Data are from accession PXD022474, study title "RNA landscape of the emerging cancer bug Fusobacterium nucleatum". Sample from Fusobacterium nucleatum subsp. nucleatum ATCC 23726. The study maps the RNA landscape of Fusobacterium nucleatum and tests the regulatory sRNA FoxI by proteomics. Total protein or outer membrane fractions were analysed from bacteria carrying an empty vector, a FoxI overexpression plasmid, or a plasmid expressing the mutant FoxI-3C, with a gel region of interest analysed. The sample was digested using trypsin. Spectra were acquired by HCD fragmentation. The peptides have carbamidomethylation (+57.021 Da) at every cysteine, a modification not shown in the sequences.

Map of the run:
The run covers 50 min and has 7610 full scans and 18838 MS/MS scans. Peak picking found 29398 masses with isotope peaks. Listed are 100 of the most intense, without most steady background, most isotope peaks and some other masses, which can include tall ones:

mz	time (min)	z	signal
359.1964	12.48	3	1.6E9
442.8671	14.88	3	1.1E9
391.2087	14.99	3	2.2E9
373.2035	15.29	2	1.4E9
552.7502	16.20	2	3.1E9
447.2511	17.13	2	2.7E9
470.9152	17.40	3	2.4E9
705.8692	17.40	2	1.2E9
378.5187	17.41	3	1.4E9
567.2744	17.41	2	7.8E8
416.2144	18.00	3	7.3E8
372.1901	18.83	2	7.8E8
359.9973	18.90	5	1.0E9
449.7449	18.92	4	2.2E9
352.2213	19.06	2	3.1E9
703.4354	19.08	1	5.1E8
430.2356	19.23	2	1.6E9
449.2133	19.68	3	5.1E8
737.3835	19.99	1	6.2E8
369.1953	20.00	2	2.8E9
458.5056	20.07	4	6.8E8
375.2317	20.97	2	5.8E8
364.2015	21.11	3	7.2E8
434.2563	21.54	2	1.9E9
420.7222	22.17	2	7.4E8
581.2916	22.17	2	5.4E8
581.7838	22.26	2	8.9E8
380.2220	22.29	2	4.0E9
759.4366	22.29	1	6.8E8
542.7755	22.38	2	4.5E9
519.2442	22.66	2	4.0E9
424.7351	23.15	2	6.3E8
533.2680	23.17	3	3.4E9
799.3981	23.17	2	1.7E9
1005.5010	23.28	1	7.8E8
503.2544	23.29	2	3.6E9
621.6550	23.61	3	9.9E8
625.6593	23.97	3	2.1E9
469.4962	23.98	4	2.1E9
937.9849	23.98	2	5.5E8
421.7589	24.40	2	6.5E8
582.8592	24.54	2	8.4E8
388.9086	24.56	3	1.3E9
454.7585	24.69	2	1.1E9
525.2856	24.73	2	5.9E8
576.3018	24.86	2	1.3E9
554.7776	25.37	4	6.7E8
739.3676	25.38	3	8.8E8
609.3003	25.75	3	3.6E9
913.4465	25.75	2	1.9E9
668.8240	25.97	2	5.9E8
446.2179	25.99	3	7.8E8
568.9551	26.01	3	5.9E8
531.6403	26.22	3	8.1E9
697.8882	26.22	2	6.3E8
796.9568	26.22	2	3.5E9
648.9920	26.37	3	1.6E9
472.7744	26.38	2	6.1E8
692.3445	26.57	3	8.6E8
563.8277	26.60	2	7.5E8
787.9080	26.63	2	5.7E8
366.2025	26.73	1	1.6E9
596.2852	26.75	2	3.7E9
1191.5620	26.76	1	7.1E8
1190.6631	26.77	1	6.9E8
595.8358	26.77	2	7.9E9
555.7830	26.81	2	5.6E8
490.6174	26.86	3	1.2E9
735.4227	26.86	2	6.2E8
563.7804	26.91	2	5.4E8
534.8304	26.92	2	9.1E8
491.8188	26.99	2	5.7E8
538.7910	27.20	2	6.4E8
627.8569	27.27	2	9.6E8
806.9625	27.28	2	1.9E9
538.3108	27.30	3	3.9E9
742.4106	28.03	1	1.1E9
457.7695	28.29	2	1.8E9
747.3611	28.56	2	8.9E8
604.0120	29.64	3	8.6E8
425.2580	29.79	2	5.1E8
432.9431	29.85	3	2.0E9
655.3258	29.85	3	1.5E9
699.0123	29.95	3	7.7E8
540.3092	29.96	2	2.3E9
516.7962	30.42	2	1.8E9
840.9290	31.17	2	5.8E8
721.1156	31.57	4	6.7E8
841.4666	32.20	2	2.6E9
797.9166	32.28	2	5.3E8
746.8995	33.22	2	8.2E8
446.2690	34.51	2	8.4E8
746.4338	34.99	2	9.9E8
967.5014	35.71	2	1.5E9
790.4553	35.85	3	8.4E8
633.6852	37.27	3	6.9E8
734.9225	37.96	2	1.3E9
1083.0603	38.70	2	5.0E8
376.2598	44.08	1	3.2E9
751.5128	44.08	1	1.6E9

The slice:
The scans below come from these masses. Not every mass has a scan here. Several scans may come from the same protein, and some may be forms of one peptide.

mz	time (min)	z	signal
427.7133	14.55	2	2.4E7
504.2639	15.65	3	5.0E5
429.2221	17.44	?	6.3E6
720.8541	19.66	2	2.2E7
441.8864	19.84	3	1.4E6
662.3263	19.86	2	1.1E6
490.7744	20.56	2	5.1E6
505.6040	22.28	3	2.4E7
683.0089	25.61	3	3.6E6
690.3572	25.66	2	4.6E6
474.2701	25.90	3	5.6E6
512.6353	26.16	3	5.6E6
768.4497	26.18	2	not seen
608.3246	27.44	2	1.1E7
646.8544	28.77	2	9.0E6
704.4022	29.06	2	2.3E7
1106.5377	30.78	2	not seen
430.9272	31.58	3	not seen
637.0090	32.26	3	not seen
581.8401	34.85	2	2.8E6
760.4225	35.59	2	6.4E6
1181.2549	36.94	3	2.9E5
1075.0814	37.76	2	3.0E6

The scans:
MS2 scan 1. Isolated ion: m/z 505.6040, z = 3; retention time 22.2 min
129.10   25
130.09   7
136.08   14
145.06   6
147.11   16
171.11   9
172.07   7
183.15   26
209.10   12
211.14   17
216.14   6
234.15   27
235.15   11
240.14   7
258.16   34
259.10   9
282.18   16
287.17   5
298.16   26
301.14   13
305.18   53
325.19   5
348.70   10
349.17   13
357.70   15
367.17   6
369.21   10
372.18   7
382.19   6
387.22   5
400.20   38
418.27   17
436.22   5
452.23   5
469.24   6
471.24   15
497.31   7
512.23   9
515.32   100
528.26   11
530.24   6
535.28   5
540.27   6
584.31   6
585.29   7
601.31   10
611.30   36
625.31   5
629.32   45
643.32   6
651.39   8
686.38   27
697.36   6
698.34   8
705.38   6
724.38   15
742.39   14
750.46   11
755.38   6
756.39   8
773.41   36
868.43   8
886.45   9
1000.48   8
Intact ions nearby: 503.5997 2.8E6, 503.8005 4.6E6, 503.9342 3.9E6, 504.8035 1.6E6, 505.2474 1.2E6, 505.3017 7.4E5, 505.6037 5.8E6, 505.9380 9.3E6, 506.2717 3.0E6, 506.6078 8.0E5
Candidate: VYHAGTLSGNPIASK [99%]
Assigned peaks: 129.10: y1-H2O, 130.09: y1-NH3, 136.08: imm(Y), 145.06: SG internal, 147.11: y1, 172.07: GN internal, 183.15: PI-CO internal, 209.10: HA internal, 211.14: PI internal, 216.14: y2-H2O, 234.15: y2, 235.15: a2, 258.16: y5++, 259.10: SGN internal, 282.18: PIA internal, 287.17: y3-H2O, 305.18: y3, 325.19: NPI internal, 367.17: HAGT internal, 369.21: PIAS internal, 400.20: b3, 418.27: y4, 471.24: b4, 497.31: y5-H2O, 515.32: y5, 528.26: b5, 540.27: b11-H2O++, 611.30: b6-H2O, 686.38: y7, 724.38: b7-H2O, 742.39: b7, 756.39: y8-NH3, 773.41: y8, 868.43: b9-H2O, 886.45: b9, 1000.48: b10

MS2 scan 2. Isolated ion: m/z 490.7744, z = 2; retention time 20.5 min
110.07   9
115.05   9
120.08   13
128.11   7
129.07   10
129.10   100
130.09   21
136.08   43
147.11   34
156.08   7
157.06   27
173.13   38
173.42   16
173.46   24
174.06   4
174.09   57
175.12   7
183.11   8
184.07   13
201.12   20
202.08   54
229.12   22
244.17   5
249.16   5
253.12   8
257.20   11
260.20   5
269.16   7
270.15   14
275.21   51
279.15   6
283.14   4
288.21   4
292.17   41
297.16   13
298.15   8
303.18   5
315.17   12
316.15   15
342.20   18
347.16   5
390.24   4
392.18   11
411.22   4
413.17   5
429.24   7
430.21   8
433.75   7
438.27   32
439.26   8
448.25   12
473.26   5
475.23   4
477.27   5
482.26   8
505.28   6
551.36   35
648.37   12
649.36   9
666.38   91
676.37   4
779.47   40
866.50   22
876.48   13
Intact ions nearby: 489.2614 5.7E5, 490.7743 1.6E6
Candidate: NSIDLYKK [99%]
Assigned peaks: 129.10: y1-H2O, 130.09: y1-NH3, 136.08: imm(Y), 147.11: y1, 173.13: SI-CO internal, 174.09: a2, 183.11: SI-H2O internal, 184.07: b2-H2O, 201.12: SI internal, 202.08: b2, 229.12: ID internal, 257.20: y2-H2O, 275.21: y2, 292.17: YK internal, 297.16: b3-H2O, 315.17: b3, 316.15: SID internal, 342.20: IDL internal, 390.24: y6++, 392.18: DLY internal, 413.17: b4-NH3, 433.75: y7++, 438.27: y3, 482.26: precursor-NH3++, 551.36: y4, 648.37: y5-H2O, 649.36: y5-NH3, 666.38: y5, 779.47: y6, 866.50: y7

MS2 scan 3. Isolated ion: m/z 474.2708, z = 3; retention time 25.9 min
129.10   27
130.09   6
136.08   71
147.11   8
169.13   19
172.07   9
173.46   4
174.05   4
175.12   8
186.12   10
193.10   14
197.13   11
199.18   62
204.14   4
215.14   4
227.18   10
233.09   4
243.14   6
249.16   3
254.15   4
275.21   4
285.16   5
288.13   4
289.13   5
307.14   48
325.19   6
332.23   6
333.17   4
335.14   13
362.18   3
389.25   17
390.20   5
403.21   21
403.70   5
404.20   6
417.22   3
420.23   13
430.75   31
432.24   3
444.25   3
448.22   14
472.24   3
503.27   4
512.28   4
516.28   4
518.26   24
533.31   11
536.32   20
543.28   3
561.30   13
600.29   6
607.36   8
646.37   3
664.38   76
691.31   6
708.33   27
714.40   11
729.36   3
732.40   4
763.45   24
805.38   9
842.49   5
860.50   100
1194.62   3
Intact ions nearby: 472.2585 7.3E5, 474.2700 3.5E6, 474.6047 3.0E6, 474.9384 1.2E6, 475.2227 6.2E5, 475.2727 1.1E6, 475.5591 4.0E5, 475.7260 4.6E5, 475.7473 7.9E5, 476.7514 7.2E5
Candidate: IIGGGYPVGAFGGKK [99%]
Assigned peaks: 129.10: y1-H2O, 130.09: y1-NH3, 136.08: imm(Y), 147.11: y1, 169.13: PV-CO internal, 172.07: GGG internal, 186.12: GK internal, 197.13: PV internal, 199.18: a2, 227.18: b2, 243.14: GGK internal, 254.15: PVG internal, 275.21: y2, 285.16: IGGG internal, 325.19: PVGA internal, 332.23: y3, 335.14: GGGY internal, 389.25: y4, 430.75: y9++, 512.28: y10++, 533.31: a6, 536.32: y5, 561.30: b6, 607.36: y6, 664.38: y7, 763.45: y8, 860.50: y9, 1194.62: y13

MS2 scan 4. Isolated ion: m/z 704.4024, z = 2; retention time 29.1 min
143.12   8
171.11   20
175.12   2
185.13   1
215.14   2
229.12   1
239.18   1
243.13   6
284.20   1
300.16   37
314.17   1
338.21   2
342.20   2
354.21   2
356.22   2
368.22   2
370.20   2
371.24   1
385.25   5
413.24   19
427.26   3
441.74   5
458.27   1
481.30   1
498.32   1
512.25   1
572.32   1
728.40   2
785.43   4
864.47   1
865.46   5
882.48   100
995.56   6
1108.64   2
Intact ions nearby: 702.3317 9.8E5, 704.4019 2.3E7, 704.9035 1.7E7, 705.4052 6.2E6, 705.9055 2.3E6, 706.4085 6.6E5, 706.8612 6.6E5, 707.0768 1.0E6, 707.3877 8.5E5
Candidate: AVELIPGGVNSPVR [99%]
Assigned peaks: 143.12: a2, 171.11: b2, 175.12: y1, 215.14: EL-CO internal, 229.12: VE internal, 243.13: EL internal, 300.16: b3, 338.21: ELI-H2O internal, 342.20: VEL internal, 354.21: y3-NH3, 356.22: ELI internal, 371.24: y3, 385.25: a4, 413.24: b4, 441.74: y9++, 458.27: y4, 512.25: PGGVNS internal, 572.32: y5, 728.40: y7, 785.43: y8, 864.47: y9-H2O, 865.46: y9-NH3, 882.48: y9, 995.56: y10, 1108.64: y11

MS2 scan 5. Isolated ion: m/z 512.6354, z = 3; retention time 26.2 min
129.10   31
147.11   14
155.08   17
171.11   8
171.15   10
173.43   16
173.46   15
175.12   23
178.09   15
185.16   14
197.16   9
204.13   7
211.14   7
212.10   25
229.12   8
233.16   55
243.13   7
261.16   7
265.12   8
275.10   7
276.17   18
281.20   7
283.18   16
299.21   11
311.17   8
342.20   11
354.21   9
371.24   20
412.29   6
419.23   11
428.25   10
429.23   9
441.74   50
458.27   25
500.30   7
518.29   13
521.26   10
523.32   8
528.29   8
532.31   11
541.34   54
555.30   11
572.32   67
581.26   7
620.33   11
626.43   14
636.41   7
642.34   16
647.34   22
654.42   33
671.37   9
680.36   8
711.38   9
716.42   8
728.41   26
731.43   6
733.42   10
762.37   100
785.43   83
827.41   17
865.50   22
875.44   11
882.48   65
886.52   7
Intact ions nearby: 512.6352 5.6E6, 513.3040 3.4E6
Relative to scan 4, the neutral mass is about 128.09 Da heavier. Recurring here: that scan's y1, y3, y4, y5, y7, y8, y9 and y9++. Moved by the same mass: that scan's b2 to 299.21 (b3 here), b3 to 428.25 (b4 here), b4 to 541.34 (b5 here).
Candidate: KAVELIPGGVNSPVR [99%]
Assigned peaks: 155.08: PG internal, 171.11: AV internal, 175.12: y1, 211.14: IP internal, 212.10: PGG internal, 243.13: EL internal, 281.20: b3-H2O, 299.21: b3, 311.17: PGGV internal, 342.20: VEL internal, 354.21: y3-NH3, 371.24: y3, 428.25: b4, 441.74: y9++, 458.27: y4, 523.32: b5-H2O, 541.34: b5, 555.30: y5-NH3, 572.32: y5, 626.43: a6, 636.41: b6-H2O, 654.42: b6, 711.38: y7-NH3, 728.41: y7, 785.43: y8, 882.48: y9

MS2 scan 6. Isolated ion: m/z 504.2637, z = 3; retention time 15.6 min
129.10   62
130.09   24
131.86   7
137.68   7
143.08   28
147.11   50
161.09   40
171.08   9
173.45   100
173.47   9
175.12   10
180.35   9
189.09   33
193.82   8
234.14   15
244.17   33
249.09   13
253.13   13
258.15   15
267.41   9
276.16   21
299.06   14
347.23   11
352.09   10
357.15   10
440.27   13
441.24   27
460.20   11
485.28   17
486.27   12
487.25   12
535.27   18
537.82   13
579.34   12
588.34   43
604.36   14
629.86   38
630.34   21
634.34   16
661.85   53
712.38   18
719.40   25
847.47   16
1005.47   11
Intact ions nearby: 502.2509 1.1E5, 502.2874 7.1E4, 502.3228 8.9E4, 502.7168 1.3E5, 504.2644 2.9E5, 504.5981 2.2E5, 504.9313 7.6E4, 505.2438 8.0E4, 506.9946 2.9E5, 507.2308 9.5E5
Candidate: STM(+15.99)TNLKDKETVK [95%]
Assigned peaks: 129.10: y1-H2O, 130.09: y1-NH3, 147.11: y1, 161.09: a2, 171.08: b2-H2O, 189.09: b2, 347.23: y3, 579.34: y10-H2O++, 588.34: y10++, 604.36: y5, 629.86: y11-CH4SO++, 661.85: y11++, 712.38: y12++, 719.40: y6

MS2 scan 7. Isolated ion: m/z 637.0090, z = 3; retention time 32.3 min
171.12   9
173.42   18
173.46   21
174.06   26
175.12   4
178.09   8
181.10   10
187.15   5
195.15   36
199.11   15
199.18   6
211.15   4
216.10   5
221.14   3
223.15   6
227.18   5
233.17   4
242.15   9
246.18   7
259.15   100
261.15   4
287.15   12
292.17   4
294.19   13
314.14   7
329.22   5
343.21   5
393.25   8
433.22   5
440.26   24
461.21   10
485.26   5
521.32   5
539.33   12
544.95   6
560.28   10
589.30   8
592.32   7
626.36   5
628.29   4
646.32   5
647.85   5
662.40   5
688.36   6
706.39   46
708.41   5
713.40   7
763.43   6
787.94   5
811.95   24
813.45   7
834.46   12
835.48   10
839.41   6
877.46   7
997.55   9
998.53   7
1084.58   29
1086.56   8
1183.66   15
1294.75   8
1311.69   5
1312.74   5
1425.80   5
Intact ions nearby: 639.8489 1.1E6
Candidate: no reliable match

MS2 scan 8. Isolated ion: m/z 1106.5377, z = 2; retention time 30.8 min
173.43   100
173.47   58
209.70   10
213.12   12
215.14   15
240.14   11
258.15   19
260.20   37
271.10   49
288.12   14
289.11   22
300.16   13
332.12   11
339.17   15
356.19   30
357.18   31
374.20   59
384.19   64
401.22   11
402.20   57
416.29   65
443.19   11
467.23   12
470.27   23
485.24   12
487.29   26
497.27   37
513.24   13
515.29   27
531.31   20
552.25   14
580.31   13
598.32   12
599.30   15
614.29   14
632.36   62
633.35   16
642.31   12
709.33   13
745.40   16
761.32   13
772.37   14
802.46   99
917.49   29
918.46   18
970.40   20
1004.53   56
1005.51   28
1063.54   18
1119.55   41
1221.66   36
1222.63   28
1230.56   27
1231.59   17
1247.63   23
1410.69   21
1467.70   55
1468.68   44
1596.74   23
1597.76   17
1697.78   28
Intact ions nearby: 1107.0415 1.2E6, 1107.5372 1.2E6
Candidate: SGSGLLTEGYQDSN(+0.98)GITDGVLK [99%]
Assigned peaks: 258.15: SGL internal, 260.20: y2, 271.10: b4-H2O, 289.11: b4, 374.20: a5, 384.19: b5-H2O, 402.20: b5, 416.29: y4, 487.29: a6, 497.27: b6-H2O, 515.29: b6, 531.31: y5, 598.32: b7-H2O, 632.36: y6, 802.46: y8, 917.49: y9, 1004.53: y10, 1119.55: y11, 1230.56: y12-NH3, 1247.63: y12, 1410.69: y13, 1467.70: y14, 1596.74: y15, 1697.78: y16

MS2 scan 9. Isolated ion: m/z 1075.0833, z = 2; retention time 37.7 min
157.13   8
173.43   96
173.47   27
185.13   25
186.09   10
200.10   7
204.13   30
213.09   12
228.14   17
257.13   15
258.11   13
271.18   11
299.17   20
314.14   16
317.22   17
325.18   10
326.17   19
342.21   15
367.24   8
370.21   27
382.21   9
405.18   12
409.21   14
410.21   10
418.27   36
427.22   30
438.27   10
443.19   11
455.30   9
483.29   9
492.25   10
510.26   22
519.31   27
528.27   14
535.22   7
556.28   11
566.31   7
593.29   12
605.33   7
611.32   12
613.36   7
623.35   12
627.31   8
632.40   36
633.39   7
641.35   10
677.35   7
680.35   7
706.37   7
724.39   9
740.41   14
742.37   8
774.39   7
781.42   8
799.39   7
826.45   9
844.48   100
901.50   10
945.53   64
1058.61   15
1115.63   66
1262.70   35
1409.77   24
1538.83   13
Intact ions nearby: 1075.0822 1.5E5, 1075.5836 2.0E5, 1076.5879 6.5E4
Candidate: LALGGAQEFFGITPDLTTLGK [99%]
Assigned peaks: 157.13: a2, 185.13: b2, 186.09: GGA internal, 200.10: AQ internal, 204.13: y2, 213.09: PD internal, 228.14: LGG internal, 257.13: GAQ internal, 258.11: QE internal, 299.17: ALGG internal, 317.22: y3, 326.17: PDL internal, 418.27: y4, 483.29: b6, 519.31: y5, 623.35: y12-NH3++, 632.40: y6, 641.35: PDLTTL internal, 844.48: y8, 945.53: y9, 1058.61: y10, 1115.63: y11, 1262.70: y12, 1409.77: y13, 1538.83: y14

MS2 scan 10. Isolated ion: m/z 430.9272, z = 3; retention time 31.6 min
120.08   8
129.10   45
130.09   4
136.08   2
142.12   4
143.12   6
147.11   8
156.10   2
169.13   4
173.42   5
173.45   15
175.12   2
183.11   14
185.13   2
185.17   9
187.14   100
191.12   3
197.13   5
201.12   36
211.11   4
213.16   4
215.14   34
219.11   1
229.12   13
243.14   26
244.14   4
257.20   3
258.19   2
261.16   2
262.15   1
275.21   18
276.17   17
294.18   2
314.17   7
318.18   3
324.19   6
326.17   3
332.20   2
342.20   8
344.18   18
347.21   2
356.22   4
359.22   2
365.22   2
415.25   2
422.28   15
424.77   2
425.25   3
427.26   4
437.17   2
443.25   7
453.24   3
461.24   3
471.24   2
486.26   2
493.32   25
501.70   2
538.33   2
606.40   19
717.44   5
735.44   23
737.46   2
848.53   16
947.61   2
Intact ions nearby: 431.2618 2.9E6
Candidate: TLEVIEIAFKK [99%]
Assigned peaks: 120.08: imm(F), 129.10: y1-H2O, 130.09: y1-NH3, 147.11: y1, 185.13: IA internal, 185.17: VI-CO internal, 187.14: a2, 191.12: AF-CO internal, 197.13: b2-H2O, 201.12: EV-CO internal, 211.11: EV-H2O internal, 213.16: VI internal, 215.14: b2, 219.11: AF internal, 229.12: EV internal, 243.14: LE internal, 257.20: y2-H2O, 275.21: y2, 276.17: FK internal, 314.17: EIA internal, 324.19: LEV-H2O internal, 326.17: b3-H2O, 332.20: IAF internal, 342.20: LEV internal, 344.18: b3, 347.21: AFK internal, 356.22: IEI internal, 359.22: y6-H2O++, 415.25: a4, 422.28: y3, 424.77: y7++, 427.26: IEIA internal, 443.25: b4, 461.24: EIAF internal, 493.32: y4, 538.33: b5-H2O, 606.40: y5, 717.44: y6-H2O, 735.44: y6, 848.53: y7, 947.61: y8

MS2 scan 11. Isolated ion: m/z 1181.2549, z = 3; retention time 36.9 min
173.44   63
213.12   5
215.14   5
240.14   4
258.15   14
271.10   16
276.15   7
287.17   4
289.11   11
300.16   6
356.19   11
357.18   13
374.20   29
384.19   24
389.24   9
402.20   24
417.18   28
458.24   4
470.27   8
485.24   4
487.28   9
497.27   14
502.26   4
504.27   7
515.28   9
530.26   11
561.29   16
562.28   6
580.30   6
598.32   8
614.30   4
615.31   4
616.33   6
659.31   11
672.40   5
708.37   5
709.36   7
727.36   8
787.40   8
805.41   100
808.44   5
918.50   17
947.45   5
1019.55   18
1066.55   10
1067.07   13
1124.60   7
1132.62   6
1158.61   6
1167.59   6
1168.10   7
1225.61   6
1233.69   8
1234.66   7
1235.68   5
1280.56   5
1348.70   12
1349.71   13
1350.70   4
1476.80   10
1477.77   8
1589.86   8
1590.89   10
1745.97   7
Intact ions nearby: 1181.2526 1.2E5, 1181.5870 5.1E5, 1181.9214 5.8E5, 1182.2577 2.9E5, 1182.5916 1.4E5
Against scan 8, this peptide measures about 1329.68 Da heavier. The peaks in common include scan 8's b4, b5 and b6. Shifted by that mass: that scan's y2 to 1589.86 (y14 here), y4 to 1745.97 (y16 here).
Candidate: SGSGLLTEGYQDSN(+0.98)GITDGVLKDTLTLPFGDIEK [85%]; else something unlisted [15%]
Assigned peaks: 258.15: y2-H2O, 271.10: b4-H2O, 276.15: y2, 289.11: b4, 374.20: a5, 384.19: b5-H2O, 389.24: y3, 402.20: b5, 417.18: PFGD internal, 497.27: b6-H2O, 504.27: y4, 515.28: b6, 530.26: PFGDI internal, 561.29: y5, 598.32: b7-H2O, 616.33: b7, 708.37: y6, 727.36: b8-H2O, 787.40: y7-H2O, 805.41: y7, 918.50: y8, 947.45: b10-H2O, 1019.55: y9, 1132.62: y10, 1158.61: y22-H2O++, 1233.69: y11, 1348.70: y12, 1476.80: y13, 1589.86: y14, 1745.97: y16

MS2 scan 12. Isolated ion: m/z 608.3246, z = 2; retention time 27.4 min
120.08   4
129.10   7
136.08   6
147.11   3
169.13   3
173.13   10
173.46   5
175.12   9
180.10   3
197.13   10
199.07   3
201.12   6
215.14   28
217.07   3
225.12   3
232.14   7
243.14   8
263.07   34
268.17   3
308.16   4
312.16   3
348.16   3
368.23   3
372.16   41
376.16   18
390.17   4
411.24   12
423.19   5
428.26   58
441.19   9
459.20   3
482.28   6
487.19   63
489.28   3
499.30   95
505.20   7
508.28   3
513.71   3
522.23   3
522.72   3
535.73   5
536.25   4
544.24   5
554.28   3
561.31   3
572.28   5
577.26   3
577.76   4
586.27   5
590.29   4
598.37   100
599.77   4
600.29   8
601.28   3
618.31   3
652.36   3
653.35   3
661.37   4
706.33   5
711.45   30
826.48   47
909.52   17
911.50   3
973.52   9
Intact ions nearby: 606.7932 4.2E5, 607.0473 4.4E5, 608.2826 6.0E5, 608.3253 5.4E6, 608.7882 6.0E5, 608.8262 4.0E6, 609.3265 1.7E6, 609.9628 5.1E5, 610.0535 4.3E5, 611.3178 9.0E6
Candidate: EIM(+15.99)DLVAPVGR [99%]
Assigned peaks: 169.13: PV-CO internal, 175.12: y1, 197.13: PV internal, 215.14: a2, 225.12: b2-H2O, 232.14: y2, 243.14: b2, 263.07: M(+15.99)D internal, 268.17: VAP internal, 372.16: b3-H2O, 390.17: b3, 411.24: y4-NH3, 428.26: y4, 482.28: y5-NH3, 487.19: b4-H2O, 499.30: y5, 505.20: b4, 554.28: b5-CH4SO, 598.37: y6, 711.45: y7, 826.48: y8, 909.52: y9-CH4SO, 973.52: y9

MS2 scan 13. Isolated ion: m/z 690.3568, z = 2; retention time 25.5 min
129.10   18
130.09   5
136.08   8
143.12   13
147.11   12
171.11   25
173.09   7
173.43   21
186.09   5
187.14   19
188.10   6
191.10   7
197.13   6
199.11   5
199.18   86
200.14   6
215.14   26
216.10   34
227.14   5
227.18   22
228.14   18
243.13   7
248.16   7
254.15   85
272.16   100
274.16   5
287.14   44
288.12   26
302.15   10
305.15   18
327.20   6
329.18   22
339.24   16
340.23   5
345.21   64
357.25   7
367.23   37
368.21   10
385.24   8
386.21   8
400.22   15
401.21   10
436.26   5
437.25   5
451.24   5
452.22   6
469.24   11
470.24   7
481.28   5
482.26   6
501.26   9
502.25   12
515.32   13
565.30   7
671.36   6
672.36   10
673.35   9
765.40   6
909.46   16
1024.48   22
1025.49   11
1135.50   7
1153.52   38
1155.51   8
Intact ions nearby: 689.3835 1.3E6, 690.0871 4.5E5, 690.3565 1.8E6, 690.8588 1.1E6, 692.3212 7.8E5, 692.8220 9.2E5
Candidate: IIEN(+0.98)GSSYGLPTK [99%]
Assigned peaks: 129.10: y1-H2O, 130.09: y1-NH3, 136.08: imm(Y), 147.11: y1, 199.18: a2, 227.18: b2, 248.16: y2, 327.20: y3-H2O, 345.21: y3, 515.32: y5, 765.40: y7, 909.46: y9, 1024.48: y10, 1135.50: y11-H2O, 1153.52: y11

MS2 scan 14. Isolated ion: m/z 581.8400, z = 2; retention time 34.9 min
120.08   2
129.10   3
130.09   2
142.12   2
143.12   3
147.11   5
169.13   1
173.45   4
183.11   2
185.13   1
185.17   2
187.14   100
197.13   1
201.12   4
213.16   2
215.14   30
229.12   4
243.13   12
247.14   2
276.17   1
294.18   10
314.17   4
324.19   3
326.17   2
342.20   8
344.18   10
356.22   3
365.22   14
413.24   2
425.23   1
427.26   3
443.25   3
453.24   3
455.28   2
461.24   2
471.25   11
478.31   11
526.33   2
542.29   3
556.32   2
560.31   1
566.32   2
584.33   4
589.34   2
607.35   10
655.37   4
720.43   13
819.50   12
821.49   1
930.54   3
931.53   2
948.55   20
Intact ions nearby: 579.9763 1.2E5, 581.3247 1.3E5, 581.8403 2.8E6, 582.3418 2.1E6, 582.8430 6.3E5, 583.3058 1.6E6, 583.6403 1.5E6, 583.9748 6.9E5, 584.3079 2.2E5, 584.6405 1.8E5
Relative to scan 10, this peptide measures about 128.09 Da lighter. Shared peaks include scan 10's b2, b3 and y1. Shifted by that mass: that scan's y3 to 294.18 (y2 here), y4 to 365.22 (y3 here), y5 to 478.31 (y4 here), y6 to 607.35 (y5 here), y7 to 720.43 (y6 here).
Candidate: TLEVIEIAFK [99%]
Assigned peaks: 120.08: imm(F), 129.10: y1-H2O, 130.09: y1-NH3, 147.11: y1, 185.13: IA internal, 185.17: VI-CO internal, 187.14: a2, 197.13: b2-H2O, 201.12: EV-CO internal, 213.16: VI internal, 215.14: b2, 229.12: EV internal, 243.13: LE internal, 276.17: y2-H2O, 294.18: y2, 314.17: EIA internal, 324.19: LEV-H2O internal, 326.17: b3-H2O, 342.20: LEV internal, 344.18: b3, 356.22: IEI internal, 365.22: y3, 461.24: EIAF internal, 471.25: EVIE internal, 478.31: y4, 589.34: y5-H2O, 607.35: y5, 720.43: y6, 819.50: y7, 930.54: y8-H2O, 948.55: y8

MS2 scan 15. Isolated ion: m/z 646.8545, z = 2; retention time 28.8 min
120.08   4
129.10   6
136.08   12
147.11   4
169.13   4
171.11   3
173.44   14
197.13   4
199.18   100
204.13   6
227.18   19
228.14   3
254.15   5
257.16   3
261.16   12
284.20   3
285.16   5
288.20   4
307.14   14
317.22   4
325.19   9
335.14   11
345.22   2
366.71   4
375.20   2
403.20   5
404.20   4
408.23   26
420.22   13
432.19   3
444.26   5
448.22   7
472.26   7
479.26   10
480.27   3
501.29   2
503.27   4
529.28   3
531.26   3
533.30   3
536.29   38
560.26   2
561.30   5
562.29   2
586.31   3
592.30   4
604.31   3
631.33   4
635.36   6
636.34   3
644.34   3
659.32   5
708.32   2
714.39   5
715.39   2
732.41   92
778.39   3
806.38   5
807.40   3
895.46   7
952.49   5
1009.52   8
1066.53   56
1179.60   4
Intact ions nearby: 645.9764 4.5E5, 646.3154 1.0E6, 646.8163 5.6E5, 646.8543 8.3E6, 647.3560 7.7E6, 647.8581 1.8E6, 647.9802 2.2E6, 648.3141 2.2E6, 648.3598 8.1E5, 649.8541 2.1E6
Against scan 3, the neutral mass is about 128.10 Da lighter. The peaks in common include that scan's b2, b6 and y1. Shifted by that mass: that scan's y3 to 204.13 (y2 here), y4 to 261.16 (y3 here), y5 to 408.23 (y4 here), y6 to 479.26 (y5 here), y7 to 536.29 (y6 here).
Candidate: IIGGGYPVGAFGGK [99%]
Assigned peaks: 120.08: imm(F), 129.10: y1-H2O, 136.08: imm(Y), 147.11: y1, 169.13: PV-CO internal, 171.11: IG internal, 197.13: PV internal, 199.18: a2, 204.13: y2, 227.18: b2, 228.14: IGG internal, 254.15: PVG internal, 261.16: y3, 284.20: b3, 285.16: IGGG internal, 325.19: PVGA internal, 335.14: GGGY internal, 366.71: y8++, 408.23: y4, 472.26: PVGAF internal, 479.26: y5, 529.28: PVGAFG internal, 536.29: y6, 561.30: b6, 635.36: y7, 715.39: y8-NH3, 732.41: y8, 895.46: y9, 952.49: y10, 1009.52: y11, 1066.53: y12

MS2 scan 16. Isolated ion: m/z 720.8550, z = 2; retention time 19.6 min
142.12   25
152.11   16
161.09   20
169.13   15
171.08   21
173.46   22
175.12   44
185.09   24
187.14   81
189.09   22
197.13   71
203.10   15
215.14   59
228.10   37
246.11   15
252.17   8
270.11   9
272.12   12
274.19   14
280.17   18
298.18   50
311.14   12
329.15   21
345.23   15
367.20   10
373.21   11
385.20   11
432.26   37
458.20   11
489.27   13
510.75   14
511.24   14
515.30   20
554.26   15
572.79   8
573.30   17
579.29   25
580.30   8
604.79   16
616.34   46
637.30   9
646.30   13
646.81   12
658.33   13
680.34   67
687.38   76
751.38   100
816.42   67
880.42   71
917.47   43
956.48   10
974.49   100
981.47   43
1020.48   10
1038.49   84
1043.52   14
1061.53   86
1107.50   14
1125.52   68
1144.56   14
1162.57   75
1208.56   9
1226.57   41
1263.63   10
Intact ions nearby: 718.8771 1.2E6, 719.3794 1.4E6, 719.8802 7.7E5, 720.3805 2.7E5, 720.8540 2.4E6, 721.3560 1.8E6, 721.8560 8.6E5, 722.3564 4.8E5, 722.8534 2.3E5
Candidate: LTTSGTEATM(+15.99)SAVR [99%]
Assigned peaks: 161.09: TS-CO internal, 171.08: TS-H2O internal, 175.12: y1, 185.09: TT-H2O internal, 187.14: a2, 189.09: TS internal, 197.13: b2-H2O, 203.10: TT internal, 215.14: b2, 228.10: TSG-H2O internal, 246.11: TSG internal, 274.19: y2, 298.18: b3-H2O, 345.23: y3, 432.26: y4, 510.75: y10-H2O++, 511.24: y10-NH3++, 515.30: y5-CH4SO, 554.26: y11-H2O++, 579.29: y5, 604.79: y12-H2O++, 616.34: y6-CH4SO, 680.34: y6, 687.38: y7-CH4SO, 751.38: y7, 816.42: y8-CH4SO, 880.42: y8, 917.47: y9-CH4SO, 974.49: y10-CH4SO, 981.47: y9, 1020.48: y10-H2O, 1038.49: y10, 1061.53: y11-CH4SO, 1125.52: y11, 1162.57: y12-CH4SO, 1208.56: y12-H2O, 1226.57: y12, 1263.63: y13-CH4SO

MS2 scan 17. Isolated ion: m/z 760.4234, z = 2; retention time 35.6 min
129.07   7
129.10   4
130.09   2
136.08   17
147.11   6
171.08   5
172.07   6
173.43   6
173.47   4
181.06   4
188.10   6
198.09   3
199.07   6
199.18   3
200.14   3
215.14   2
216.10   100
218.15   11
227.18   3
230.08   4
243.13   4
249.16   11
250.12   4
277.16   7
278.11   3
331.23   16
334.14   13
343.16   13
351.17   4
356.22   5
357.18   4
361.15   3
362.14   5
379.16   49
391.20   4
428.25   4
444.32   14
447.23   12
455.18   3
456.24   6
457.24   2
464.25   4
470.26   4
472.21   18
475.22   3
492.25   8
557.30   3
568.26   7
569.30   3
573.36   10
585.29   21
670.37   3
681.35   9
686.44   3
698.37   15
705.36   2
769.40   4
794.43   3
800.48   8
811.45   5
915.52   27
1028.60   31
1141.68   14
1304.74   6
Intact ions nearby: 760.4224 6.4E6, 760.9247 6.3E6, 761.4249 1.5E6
Candidate: TNYLIDNIEILAK [99%]
Assigned peaks: 129.10: y1-H2O, 130.09: y1-NH3, 136.08: imm(Y), 147.11: y1, 188.10: a2, 198.09: b2-H2O, 199.07: b2-NH3, 199.18: LI-CO internal, 200.14: y2-H2O, 215.14: IE-CO internal, 216.10: b2, 218.15: y2, 227.18: LI internal, 230.08: DN internal, 243.13: IE internal, 249.16: YL-CO internal, 250.12: NY-CO internal, 277.16: YL internal, 278.11: NY internal, 331.23: y3, 343.16: IDN internal, 351.17: a3, 356.22: IEI internal, 357.18: NIE internal, 361.15: b3-H2O, 362.14: b3-NH3, 379.16: b3, 391.20: NYL internal, 444.32: y4, 456.24: LIDN internal, 464.25: a4, 470.26: NIEI internal, 472.21: DNIE internal, 475.22: b4-NH3, 492.25: b4, 573.36: y5, 686.44: y6, 800.48: y7, 915.52: y8, 1028.60: y9, 1141.68: y10, 1304.74: y11

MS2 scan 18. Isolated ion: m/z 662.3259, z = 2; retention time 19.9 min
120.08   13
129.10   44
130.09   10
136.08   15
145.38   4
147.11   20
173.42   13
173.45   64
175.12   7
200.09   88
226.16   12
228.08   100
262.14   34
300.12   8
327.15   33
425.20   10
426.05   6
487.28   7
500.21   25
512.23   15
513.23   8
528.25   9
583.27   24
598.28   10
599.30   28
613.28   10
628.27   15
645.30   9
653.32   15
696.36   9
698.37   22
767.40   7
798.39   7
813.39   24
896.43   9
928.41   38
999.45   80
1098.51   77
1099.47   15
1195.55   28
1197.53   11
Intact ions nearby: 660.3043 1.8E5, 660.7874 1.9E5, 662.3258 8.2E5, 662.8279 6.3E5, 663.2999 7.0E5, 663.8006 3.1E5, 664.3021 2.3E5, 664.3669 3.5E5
Candidate: KPSDEAIASYDK [99%]
Assigned peaks: 129.10: y1-H2O, 130.09: y1-NH3, 136.08: imm(Y), 147.11: y1, 226.16: b2, 262.14: y2, 425.20: y3, 512.23: y4, 583.27: y5, 598.28: y11++, 653.32: precursor-H2O++, 696.36: y6, 767.40: y7, 896.43: y8, 1098.51: y10, 1195.55: y11

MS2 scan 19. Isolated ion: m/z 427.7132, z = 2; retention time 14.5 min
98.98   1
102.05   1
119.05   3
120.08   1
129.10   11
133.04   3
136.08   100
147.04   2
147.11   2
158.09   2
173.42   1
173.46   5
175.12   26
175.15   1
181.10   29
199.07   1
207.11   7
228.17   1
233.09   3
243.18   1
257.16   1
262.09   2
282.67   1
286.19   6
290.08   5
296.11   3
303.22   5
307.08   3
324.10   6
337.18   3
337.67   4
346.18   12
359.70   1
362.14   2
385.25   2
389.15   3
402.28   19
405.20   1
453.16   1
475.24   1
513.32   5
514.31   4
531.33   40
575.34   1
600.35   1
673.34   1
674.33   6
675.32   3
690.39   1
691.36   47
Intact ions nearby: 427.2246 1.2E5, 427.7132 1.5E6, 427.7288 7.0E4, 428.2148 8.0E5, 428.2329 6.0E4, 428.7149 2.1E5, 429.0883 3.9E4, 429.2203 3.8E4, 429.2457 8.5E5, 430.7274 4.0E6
Candidate: unknown

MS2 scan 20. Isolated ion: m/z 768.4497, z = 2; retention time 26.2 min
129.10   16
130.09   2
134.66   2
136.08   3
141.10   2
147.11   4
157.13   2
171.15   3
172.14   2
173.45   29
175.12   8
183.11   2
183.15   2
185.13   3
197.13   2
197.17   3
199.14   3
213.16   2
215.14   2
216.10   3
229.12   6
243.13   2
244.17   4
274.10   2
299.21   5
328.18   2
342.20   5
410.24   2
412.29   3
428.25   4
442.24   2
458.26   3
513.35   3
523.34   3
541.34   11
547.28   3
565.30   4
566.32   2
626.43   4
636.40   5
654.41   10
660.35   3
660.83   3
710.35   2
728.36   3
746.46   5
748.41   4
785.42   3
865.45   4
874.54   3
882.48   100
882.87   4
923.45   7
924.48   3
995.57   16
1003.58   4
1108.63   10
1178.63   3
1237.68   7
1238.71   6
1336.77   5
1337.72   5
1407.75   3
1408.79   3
The same neutral mass as scan 5, in a different charge state and at about the same time. The peaks in common include scan 5's b3, b4, b5, b6, y1, y4, y8 and y9.
Candidate: KAVELIPGGVNSPVR [99%]
Assigned peaks: 172.14: a2, 175.12: y1, 183.11: b2-NH3, 197.13: PV internal, 215.14: EL-CO internal, 229.12: VE internal, 243.13: EL internal, 299.21: b3, 342.20: VEL internal, 410.24: b4-H2O, 428.25: b4, 458.26: y4, 541.34: b5, 636.40: b6-H2O, 654.41: b6, 785.42: y8, 865.45: y9-NH3, 882.48: y9, 995.57: y10, 1108.63: y11, 1237.68: y12, 1336.77: y13

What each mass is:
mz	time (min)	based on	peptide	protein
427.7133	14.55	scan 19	not assigned	-
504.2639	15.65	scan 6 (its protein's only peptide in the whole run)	STM(+15.99)TNLKDKETVK	HicB family protein (D5RBM6) (rests on one peptide)
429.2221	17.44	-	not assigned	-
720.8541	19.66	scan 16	LTTSGTEATM(+15.99)SAVR	hemL
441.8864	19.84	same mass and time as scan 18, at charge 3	KPSDEAIASYDK	mglB
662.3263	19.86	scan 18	KPSDEAIASYDK	mglB
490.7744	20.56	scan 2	NSIDLYKK	hemL
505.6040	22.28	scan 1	VYHAGTLSGNPIASK	hemL
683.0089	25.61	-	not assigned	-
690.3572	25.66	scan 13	IIEN(+0.98)GSSYGLPTK	hemL
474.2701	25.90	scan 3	IIGGGYPVGAFGGKK	hemL
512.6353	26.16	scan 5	KAVELIPGGVNSPVR	hemL
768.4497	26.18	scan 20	KAVELIPGGVNSPVR	hemL
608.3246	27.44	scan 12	EIM(+15.99)DLVAPVGR	hemL
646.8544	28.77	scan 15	IIGGGYPVGAFGGK	hemL
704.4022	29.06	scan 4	AVELIPGGVNSPVR	hemL
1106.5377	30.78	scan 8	SGSGLLTEGYQDSN(+0.98)GITDGVLK	hemL
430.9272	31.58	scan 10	TLEVIEIAFKK	a variant or close relative of hemL
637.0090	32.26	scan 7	not assigned	-
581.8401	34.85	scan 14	TLEVIEIAFK	a variant or close relative of hemL
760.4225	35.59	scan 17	TNYLIDNIEILAK	hemL
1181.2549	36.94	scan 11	SGSGLLTEGYQDSN(+0.98)GITDGVLKDTLTLPFGDIEK	hemL
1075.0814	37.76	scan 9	LALGGAQEFFGITPDLTTLGK	hemL

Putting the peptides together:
- Scans 1, 2, 3, 4, 5, 8, 9, 10, 11, 12, 13, 14, 15, 16, 17 and 20: 15 peptides of Glutamate-1-semialdehyde 2,1-aminomutase (hemL, Q8RFY7) or of its close relatives.